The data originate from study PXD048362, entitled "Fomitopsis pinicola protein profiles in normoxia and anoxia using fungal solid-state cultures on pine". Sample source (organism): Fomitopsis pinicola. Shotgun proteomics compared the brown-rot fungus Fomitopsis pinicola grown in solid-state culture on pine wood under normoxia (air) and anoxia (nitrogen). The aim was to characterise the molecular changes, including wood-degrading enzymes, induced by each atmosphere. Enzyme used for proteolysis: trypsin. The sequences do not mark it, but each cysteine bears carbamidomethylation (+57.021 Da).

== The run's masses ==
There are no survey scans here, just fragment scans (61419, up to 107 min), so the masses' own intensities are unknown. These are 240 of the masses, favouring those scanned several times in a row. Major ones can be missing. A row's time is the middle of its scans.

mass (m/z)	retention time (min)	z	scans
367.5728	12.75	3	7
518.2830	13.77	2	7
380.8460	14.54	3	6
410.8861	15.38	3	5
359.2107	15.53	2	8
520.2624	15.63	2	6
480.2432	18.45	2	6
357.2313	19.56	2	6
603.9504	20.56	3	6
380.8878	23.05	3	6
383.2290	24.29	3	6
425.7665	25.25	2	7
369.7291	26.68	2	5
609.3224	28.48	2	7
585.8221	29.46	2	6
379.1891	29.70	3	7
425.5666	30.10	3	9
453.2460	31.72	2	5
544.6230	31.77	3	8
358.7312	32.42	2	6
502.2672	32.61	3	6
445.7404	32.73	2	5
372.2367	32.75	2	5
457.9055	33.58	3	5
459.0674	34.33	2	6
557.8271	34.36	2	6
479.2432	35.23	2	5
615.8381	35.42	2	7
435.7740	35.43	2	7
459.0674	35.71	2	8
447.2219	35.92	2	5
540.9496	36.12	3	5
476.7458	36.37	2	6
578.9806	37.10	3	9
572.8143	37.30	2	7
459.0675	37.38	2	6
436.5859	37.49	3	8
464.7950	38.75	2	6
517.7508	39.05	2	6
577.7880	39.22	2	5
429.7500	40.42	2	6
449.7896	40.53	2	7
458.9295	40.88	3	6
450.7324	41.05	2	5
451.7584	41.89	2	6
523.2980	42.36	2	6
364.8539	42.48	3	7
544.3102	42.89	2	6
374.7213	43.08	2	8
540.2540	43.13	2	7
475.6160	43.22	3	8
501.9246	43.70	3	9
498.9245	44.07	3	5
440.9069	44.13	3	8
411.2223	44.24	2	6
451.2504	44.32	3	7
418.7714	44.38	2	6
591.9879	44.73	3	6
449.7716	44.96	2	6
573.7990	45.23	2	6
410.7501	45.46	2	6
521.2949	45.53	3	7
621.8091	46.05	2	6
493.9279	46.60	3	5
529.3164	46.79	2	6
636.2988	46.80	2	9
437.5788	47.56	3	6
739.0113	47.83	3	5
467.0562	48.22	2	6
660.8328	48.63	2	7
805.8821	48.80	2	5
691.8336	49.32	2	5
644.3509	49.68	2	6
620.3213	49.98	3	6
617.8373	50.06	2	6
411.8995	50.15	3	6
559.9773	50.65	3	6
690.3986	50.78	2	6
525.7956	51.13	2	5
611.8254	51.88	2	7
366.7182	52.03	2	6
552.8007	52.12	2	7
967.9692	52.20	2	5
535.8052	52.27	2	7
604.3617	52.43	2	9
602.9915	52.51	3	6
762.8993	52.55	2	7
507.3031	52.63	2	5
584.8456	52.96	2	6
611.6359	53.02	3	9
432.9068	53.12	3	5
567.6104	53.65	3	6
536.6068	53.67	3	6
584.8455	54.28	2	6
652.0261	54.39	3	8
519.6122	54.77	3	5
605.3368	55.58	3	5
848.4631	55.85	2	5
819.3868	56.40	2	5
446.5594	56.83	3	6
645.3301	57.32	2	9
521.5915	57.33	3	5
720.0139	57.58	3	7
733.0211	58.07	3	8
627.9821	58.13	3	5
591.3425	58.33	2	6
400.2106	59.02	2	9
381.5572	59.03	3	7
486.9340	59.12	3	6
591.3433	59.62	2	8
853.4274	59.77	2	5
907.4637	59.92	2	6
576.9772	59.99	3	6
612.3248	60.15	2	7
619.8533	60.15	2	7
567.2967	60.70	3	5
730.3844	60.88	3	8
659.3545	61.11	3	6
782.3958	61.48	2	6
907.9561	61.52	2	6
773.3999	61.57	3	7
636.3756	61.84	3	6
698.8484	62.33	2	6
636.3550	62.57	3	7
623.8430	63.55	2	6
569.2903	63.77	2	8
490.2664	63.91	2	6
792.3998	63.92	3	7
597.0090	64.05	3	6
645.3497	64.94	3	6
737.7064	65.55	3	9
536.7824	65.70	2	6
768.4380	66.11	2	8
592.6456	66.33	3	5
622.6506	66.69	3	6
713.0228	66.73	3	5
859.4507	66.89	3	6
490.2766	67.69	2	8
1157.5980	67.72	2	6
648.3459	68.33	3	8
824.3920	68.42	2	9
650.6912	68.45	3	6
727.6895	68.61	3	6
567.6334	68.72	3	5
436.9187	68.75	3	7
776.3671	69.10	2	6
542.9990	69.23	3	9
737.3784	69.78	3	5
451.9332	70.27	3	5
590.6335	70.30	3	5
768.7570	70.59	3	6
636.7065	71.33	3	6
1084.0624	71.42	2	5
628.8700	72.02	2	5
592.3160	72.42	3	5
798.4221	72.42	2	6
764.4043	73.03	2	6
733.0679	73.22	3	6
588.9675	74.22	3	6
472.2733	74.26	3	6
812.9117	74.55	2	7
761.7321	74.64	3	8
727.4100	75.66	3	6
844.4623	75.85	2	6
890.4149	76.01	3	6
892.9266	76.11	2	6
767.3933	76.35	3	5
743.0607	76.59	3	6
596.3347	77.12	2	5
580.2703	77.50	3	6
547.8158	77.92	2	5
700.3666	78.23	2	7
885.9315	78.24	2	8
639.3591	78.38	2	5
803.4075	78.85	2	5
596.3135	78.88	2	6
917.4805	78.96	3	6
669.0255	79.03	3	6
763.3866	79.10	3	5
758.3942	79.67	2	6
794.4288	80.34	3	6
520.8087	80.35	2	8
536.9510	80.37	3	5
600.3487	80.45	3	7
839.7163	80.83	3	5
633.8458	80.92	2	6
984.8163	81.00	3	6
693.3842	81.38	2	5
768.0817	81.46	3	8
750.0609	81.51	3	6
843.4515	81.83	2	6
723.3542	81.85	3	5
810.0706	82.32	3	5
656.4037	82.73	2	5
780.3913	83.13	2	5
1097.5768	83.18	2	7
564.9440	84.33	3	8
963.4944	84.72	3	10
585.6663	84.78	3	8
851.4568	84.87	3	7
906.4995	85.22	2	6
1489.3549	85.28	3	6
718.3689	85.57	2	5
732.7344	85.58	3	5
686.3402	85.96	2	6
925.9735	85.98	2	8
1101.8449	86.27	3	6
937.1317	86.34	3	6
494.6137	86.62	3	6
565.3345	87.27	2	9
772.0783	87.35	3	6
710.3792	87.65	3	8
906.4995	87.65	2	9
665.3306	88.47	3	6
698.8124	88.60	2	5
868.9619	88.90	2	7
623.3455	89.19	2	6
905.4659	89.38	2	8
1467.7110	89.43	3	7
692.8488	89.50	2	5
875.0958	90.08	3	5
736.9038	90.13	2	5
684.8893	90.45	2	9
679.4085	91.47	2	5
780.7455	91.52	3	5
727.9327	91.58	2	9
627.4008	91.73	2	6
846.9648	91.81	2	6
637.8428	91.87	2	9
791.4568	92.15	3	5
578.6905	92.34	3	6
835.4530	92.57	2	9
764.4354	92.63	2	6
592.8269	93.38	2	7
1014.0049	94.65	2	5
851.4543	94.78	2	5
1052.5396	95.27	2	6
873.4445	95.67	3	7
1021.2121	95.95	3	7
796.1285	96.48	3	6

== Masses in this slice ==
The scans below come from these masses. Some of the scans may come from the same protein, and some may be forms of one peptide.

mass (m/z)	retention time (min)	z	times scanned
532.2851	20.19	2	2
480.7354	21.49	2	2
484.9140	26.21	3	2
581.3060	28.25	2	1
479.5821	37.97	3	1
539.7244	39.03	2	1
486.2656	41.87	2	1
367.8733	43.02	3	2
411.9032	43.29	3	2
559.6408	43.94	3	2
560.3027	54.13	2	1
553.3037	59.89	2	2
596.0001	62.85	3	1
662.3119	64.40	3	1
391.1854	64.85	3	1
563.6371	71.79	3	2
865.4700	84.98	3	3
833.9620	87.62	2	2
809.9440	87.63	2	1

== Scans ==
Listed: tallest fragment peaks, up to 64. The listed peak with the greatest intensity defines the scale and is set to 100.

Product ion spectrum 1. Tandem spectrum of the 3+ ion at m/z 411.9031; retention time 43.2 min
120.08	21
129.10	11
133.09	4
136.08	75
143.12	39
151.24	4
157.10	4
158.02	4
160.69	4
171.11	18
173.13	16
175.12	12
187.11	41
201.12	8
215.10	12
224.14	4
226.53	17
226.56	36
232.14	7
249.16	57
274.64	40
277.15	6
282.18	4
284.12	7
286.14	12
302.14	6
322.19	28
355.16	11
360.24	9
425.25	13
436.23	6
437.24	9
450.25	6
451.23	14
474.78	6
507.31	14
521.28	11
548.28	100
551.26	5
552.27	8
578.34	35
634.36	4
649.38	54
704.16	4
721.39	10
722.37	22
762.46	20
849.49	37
Peak identities: imm. F 120.08, y(1)-H2O 129.10, a(2) 143.12, b(2) 171.11, DVS-H2O internal 284.12, b(3) 286.14, DVS internal 302.14, y(3) 360.24, y(8)²⁺ 425.25, y(9)²⁺ 474.78, y(4) 507.31, y(5) 578.34, y(6) 649.38, y(7) 762.46, y(8) 849.49
Candidate peptides: {"VADVSLAAFGRK": "confident"}

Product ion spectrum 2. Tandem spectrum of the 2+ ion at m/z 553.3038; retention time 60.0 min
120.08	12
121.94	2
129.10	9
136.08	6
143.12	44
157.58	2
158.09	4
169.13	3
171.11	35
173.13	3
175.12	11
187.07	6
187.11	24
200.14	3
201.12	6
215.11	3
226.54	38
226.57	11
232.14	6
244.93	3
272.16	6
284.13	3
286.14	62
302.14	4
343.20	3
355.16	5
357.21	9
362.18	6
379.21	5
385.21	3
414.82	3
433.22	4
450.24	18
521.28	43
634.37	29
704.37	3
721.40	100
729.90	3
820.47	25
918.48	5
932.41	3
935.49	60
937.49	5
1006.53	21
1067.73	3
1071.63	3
Relative to scan 1, this peptide measures about 128.09 Da lighter. The peaks in common include scan 1's b(2) and b(3). Shifted by that mass: that scan's y(3) to 232.14 (y(2) here), y(4) to 379.21 (y(3) here), y(5) to 450.24 (y(4) here), y(6) to 521.28 (y(5) here), y(7) to 634.37 (y(6) here).
Peak identities: imm. F 120.08, a(2) 143.12, y(1)-NH3 158.09, b(2) 171.11, SL-CO internal 173.13, y(1) 175.12, AD internal 187.07, VS internal 187.11, SL internal 201.12, y(2)-NH3 215.11, y(2) 232.14, SLA internal 272.16, DVS-H2O internal 284.13, b(3) 286.14, DVS internal 302.14, SLAA internal 343.20, a(4) 357.21, y(3)-NH3 362.18, y(3) 379.21, b(4) 385.21, y(4)-NH3 433.22, y(4) 450.24, y(5) 521.28, y(6) 634.37, y(7)-NH3 704.37, y(7) 721.40, y(8) 820.47, y(9)-NH3 918.48, y(9) 935.49, y(10) 1006.53
Candidate peptides: {"VADVSLAAFGR": "confident"}

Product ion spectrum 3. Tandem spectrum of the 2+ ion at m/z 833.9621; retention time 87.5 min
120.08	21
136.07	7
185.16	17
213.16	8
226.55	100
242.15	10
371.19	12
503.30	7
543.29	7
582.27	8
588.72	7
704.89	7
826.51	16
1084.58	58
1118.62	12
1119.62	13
Peak identities: a(2) 185.16, b(2) 213.16, AGL internal 242.15, EAGL internal 371.19, y(4) 503.30, y(10) 1084.58
Candidate peptides: {"LVEAGLPGQLADLGWK": "possible"}

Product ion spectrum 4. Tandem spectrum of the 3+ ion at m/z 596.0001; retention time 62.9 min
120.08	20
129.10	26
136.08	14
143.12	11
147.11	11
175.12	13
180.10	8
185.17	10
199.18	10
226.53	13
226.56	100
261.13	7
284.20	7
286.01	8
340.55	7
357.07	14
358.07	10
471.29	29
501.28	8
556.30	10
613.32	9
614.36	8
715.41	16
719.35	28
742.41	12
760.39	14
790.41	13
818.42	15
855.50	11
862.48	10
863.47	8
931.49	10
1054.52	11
Peak identities: y(1)-H2O 129.10, imm. Y 136.08, y(1) 147.11, y(5) 471.29, b(6) 719.35, y(8) 742.41, b(7) 818.42, y(9) 855.50, b(8) 931.49
Candidate peptides: {"YRGDINVLLVGDPGVAK": "probable"}

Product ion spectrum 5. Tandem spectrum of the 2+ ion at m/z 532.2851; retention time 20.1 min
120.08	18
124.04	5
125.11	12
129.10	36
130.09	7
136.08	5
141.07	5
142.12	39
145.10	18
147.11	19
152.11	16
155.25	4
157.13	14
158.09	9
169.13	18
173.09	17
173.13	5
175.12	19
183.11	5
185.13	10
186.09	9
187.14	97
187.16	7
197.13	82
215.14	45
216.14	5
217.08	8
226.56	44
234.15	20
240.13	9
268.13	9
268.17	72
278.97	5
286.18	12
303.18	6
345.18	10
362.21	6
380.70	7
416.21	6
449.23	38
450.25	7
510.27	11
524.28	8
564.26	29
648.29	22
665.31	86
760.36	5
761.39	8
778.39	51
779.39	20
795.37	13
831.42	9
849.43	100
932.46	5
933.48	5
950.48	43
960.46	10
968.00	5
Peak identities: y(1)-H2O 129.10, y(1)-NH3 130.09, TA-CO internal 145.10, y(1) 147.11, AL-CO internal 157.13, TA internal 173.09, AL internal 185.13, a(2) 187.14, b(2)-H2O 197.13, b(2) 215.14, y(2)-H2O 216.14, TD internal 217.08, y(2) 234.15, b(3)-H2O 268.17, b(3) 286.18, y(3)-NH3 345.18, y(7)-H2O²⁺ 380.70, y(8)-H2O²⁺ 416.21, y(4) 449.23, y(5) 564.26, y(6)-NH3 648.29, y(6) 665.31, y(7) 778.39, y(8)-H2O 831.42, y(8) 849.43, y(9)-H2O 932.46, y(9) 950.48
Candidate peptides: {"LTALTDSQSK": "confident"}

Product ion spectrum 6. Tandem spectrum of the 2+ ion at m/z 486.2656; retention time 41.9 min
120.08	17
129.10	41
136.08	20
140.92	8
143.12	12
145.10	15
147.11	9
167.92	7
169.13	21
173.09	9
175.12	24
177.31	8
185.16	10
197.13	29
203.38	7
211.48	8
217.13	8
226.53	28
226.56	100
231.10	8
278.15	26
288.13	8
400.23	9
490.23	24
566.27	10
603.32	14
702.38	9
Peak identities: y(1)-H2O 129.10, a(2) 145.10, y(1) 147.11, b(2) 173.09, y(2) 278.15, y(7)²⁺ 400.23, y(4) 490.23, y(5) 603.32, y(6) 702.38
Candidate peptides: {"ATPVIPDMK": "confident"}

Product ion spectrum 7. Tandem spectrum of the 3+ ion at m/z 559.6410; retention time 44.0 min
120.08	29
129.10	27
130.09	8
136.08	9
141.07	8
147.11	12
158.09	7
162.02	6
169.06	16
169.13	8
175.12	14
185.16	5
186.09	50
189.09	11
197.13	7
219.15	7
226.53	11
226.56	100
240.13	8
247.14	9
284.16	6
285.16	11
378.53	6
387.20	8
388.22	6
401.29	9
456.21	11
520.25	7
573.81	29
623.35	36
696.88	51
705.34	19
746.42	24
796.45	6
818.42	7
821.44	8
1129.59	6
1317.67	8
Peak identities: imm. F 120.08, a(2) 158.09, b(2)-NH3 169.06, y(1) 175.12, b(2) 186.09, VF-CO internal 219.15, VF internal 247.14, b(3) 285.16, y(3) 401.29, y(10)²⁺ 573.81, y(11)²⁺ 623.35, y(12)²⁺ 696.88, y(13)²⁺ 746.42, y(10)-NH3 1129.59
Candidate peptides: {"ANVFVTTTGNRDIIR": "probable"}

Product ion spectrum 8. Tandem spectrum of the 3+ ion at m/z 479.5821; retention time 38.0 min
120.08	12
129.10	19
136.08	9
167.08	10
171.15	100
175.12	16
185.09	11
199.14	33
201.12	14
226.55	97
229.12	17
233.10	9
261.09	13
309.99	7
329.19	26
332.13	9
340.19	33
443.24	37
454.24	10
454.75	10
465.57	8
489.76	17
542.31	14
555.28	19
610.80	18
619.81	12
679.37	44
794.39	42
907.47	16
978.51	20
Peak identities: a(2) 171.15, y(1) 175.12, b(2) 199.14, VE-CO internal 201.12, VE internal 229.12, EM-CO internal 233.10, EM internal 261.09, y(3) 329.19, EMA internal 332.13, y(6)²⁺ 340.19, y(4) 443.24, y(8)²⁺ 454.24, y(8)²⁺+i 454.75, y(9)²⁺ 489.76, y(5) 542.31, y(10)²⁺ 555.28, y(11)-H2O²⁺ 610.80, y(11)²⁺ 619.81, y(6) 679.37, y(7) 794.39, y(8) 907.47, y(9) 978.51
Candidate peptides: {"VVEMALDHVNPGR": "confident"}

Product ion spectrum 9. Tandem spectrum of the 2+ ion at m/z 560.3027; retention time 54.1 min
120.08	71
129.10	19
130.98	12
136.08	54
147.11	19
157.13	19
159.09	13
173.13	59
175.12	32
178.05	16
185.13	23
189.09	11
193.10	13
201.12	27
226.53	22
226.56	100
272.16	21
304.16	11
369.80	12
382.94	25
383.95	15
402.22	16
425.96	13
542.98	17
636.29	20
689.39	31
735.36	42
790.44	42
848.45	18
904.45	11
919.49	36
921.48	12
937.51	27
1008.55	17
Peak identities: imm. F 120.08, a(2) 173.13, y(1) 175.12, b(2) 201.12, b(3) 272.16, y(3)-NH3 402.22, y(5) 636.29, y(6) 735.36, y(7) 848.45, y(8) 919.49
Candidate peptides: {"TVAIVGCPFR": "confident"}

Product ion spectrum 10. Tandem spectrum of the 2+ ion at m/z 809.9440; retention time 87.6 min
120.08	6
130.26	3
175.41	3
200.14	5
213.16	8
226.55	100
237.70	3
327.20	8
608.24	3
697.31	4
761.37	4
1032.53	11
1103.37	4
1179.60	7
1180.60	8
Peak identities: imm. F 120.08, b(2) 213.16, b(3) 327.20, y(9) 1032.53, y(10) 1179.60, y(10)+i 1180.60
Candidate peptides: {"LVNLFTQDIIDTAR": "probable"}

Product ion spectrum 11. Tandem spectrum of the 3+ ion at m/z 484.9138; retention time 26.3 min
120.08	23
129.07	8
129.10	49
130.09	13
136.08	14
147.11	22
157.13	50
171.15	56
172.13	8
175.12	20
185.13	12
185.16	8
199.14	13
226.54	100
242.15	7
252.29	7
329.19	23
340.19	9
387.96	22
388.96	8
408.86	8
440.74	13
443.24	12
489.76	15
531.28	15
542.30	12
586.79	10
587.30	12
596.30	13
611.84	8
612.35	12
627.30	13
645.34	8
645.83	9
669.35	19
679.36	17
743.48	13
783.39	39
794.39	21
Compared with scan 8, this peptide measures about 16.00 Da heavier. Shared peaks include that scan's y(1), y(3), y(4), y(5), y(6), y(6)²⁺, y(7) and y(9)²⁺.
Peak identities: a(2) 171.15, y(1) 175.12, b(2) 199.14, y(3) 329.19, y(6)²⁺ 340.19, y(4) 443.24, y(9)²⁺ 489.76, y(5) 542.30, y(6) 679.36, y(7) 794.39
Candidate peptides: {"VVEM[+15.9949]ALDHVNPGR": "confident"}

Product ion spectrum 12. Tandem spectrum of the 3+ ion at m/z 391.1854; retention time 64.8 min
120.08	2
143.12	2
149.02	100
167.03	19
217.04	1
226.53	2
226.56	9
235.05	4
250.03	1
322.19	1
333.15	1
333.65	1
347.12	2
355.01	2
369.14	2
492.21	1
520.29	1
Peak identities: none made
Candidate peptides: unknown

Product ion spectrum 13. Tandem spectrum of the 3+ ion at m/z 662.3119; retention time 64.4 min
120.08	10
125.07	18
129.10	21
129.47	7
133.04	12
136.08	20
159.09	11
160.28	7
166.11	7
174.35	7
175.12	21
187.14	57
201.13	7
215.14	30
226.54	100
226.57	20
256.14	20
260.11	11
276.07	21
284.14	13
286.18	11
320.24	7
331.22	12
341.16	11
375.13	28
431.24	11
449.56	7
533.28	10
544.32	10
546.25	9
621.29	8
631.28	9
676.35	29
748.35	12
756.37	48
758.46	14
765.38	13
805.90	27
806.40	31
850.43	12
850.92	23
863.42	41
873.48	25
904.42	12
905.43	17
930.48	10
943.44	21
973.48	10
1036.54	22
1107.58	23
Peak identities: imm. C(cam) 133.04, imm. Y 136.08, y(2)²⁺ 166.11, y(1) 175.12, b(2) 260.11, y(2) 331.22, b(3) 375.13, y(4) 533.28, y(5)-NH3 631.28, y(12)²⁺ 676.35, y(13)²⁺ 756.37, y(14)²⁺ 805.90, y(14)²⁺+i 806.40, y(15)²⁺ 863.42
Candidate peptides: {"VCDVCGAYLSVLDSDRR": "confident"}
Looks chimeric with: TLAYDTILANAR (2+, m/z 661.36): b(2) 215.14, b(3) 286.18, y(4) 431.24, y(5) 544.32, y(8) 873.48, y(9) 1036.54, y(10) 1107.58

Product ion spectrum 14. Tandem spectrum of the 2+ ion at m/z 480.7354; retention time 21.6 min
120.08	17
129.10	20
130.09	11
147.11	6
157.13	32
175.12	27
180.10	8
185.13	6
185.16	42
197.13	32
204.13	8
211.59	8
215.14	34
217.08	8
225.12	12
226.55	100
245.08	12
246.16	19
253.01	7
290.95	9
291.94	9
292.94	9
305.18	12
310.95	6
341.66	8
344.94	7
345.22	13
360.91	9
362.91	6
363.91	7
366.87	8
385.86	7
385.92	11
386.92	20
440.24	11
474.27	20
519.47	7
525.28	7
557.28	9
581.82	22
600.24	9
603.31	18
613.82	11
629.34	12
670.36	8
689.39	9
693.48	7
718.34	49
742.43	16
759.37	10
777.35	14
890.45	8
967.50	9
Peak identities: y(1) 175.12, a(2) 215.14, b(2)-H2O 225.12, y(2) 246.16, y(3) 345.22, y(4) 474.27, y(5) 603.31, y(6) 718.34
Candidate peptides: {"ELDEEVAR": "confident"}

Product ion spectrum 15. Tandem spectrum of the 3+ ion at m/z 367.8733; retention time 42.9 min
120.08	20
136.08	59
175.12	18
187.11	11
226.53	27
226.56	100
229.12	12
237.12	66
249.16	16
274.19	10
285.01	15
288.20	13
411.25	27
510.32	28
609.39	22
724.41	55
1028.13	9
Peak identities: imm. Y 136.08, y(1) 175.12, LD internal 229.12, a(2) 237.12, y(2) 274.19, y(3) 411.25, y(4) 510.32, y(5) 609.39, y(6) 724.41
Candidate peptides: {"TYLDVVHVR": "confident"}

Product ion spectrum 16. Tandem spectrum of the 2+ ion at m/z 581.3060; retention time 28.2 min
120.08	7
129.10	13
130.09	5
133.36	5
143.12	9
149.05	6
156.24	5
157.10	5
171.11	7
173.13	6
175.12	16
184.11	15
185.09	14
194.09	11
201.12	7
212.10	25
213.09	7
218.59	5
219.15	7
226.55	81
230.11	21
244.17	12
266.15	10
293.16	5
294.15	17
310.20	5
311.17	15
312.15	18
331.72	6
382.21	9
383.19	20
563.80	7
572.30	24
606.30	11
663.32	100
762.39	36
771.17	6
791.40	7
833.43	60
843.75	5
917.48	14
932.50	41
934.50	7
Peak identities: VG-CO internal 129.10, VA-CO internal 143.12, VG internal 157.10, VA internal 171.11, TV-CO internal 173.13, y(1) 175.12, TV internal 201.12, b(2)-H2O 212.10, b(2)-NH3 213.09, b(2) 230.11, b(3)-H2O 311.17, b(3)-NH3 312.15, b(4)-H2O 382.21, b(4)-NH3 383.19, prec-H2O²⁺ 572.30, y(5) 606.30, y(6) 663.32, y(7) 762.39, y(8) 833.43, y(9) 932.50
Candidate peptides: {"QTVAVGCSLAR": "confident"}

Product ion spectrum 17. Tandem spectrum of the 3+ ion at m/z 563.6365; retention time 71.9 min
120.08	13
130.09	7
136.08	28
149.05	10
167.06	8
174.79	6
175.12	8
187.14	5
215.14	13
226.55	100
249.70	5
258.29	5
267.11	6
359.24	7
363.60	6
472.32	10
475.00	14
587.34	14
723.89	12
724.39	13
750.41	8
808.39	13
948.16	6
Peak identities: imm. Y 136.08, y(1) 175.12, a(2) 215.14, y(3) 359.24, y(4) 472.32, y(5) 587.34, y(12)²⁺ 723.89, y(12)²⁺+i 724.39, y(6) 750.41, b(7)-H2O 808.39
Candidate peptides: {"ELSQRPDIYDLLAR": "probable"}

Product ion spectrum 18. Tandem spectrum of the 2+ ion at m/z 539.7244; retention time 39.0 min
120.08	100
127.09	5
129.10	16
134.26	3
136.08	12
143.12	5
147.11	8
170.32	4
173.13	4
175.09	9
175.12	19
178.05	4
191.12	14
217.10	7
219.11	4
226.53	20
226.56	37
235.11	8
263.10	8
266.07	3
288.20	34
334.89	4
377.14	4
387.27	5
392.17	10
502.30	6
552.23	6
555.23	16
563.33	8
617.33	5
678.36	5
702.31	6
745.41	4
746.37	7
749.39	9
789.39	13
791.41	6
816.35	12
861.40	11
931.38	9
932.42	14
Peak identities: imm. F 120.08, imm. Y 136.08, y(1) 175.12, a(2) 235.11, b(2) 263.10, b(3) 377.14, y(3) 392.17, y(4) 555.23, y(5) 702.31, y(6) 816.35, y(7) 931.38
Candidate peptides: {"FDNFYGCR": "confident"}

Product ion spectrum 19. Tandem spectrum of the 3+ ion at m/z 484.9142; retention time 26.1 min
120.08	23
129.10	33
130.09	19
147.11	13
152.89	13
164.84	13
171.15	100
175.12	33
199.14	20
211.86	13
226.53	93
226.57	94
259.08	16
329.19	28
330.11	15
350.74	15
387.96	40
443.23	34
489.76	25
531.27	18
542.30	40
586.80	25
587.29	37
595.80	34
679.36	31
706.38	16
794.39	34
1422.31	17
The same precursor as scan 11 and at about the same time. Shared peaks include scan 11's b(2), y(1), y(3), y(4), y(5), y(6), y(7) and y(9)²⁺.
Peak identities: a(2) 171.15, y(1) 175.12, b(2) 199.14, y(3) 329.19, y(4) 443.23, y(9)²⁺ 489.76, y(5) 542.30, y(6) 679.36, y(7) 794.39
Candidate peptides: {"VVEM[+15.9949]ALDHVNPGR": "confident"}

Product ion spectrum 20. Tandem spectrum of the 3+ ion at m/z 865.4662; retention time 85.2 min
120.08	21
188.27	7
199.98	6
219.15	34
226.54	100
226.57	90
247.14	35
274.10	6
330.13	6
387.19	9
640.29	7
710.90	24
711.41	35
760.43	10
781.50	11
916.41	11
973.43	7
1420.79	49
Peak identities: imm. F 120.08, DAS internal 274.10, IDAS internal 387.19, y(14)²⁺ 710.90, y(14)²⁺+i 711.41, b(7) 760.43, y(14) 1420.79
Candidate peptides: {"STTLPLFWDLSSASAKTRIDASVK": "unlikely"}

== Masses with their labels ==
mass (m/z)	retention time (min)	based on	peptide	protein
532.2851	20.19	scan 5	LTALTDSQSK	Adenosylhomocysteinase (S8F8I7)
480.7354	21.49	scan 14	ELDEEVAR	Adenosylhomocysteinase (S8F8I7)
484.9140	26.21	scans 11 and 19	VVEM[+15.9949]ALDHVNPGR	Arginase (S8FCM4)
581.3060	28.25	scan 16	QTVAVGCSLAR	Arginase (S8FCM4)
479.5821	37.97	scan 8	VVEMALDHVNPGR	Arginase (S8FCM4)
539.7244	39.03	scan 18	FDNFYGCR	Adenosylhomocysteinase (S8F8I7)
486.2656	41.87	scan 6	ATPVIPDMK	DNA replication licensing factor MCM4 (S8F3R6)
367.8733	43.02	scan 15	TYLDVVHVR	DNA replication licensing factor MCM4 (S8F3R6)
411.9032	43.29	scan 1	VADVSLAAFGRK	Adenosylhomocysteinase (S8F8I7)
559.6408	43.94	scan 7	ANVFVTTTGNRDIIR	Adenosylhomocysteinase (S8F8I7)
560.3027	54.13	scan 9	TVAIVGCPFR	Arginase (S8FCM4)
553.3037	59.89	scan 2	VADVSLAAFGR	Adenosylhomocysteinase (S8F8I7)
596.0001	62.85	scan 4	YRGDINVLLVGDPGVAK	DNA replication licensing factor MCM4 (S8F3R6)
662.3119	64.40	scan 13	VCDVCGAYLSVLDSDRR	U1 snRNP protein (S8ELS9)
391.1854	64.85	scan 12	not assigned	-
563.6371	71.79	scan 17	ELSQRPDIYDLLAR	DNA replication licensing factor MCM4 (S8F3R6)
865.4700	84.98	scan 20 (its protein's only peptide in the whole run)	STTLPLFWDLSSASAKTRIDASVK (only a guess)	DNA polymerase V (A0A165TVF2), if the peptide is right (rests on one peptide)
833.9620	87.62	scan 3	LVEAGLPGQLADLGWK (uncertain)	Arginase (S8FCM4), if the peptide is right
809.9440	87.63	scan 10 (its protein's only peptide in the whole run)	LVNLFTQDIIDTAR	Histone deacetylase interacting domain-containing protein (S8ES65) (rests on one peptide)

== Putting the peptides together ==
- Scans 1, 2, 5, 7, 14 and 18: 6 peptides of Adenosylhomocysteinase (FOMPIDRAFT_1024815, S8F8I7, Fomitopsis schrenkii). These scans cover residues 5-16, 187-194, 267-281, 387-394 and 404-413 of its 430 residues.
- Scans 4, 6, 15 and 17: 4 peptides of DNA replication licensing factor MCM4 (FOMPIDRAFT_141428, S8F3R6, Fomitopsis schrenkii). These scans cover residues 303-311, 427-435, 497-510 and 549-565 of its 925 residues.
- Scans 8, 9, 11, 16 and 19: 3 peptides of Arginase (FOMPIDRAFT_1037049, S8FCM4, Fomitopsis schrenkii). These scans cover residues 20-29, 222-234 and 302-312 of its 320 residues. Scan 3 may belong here too.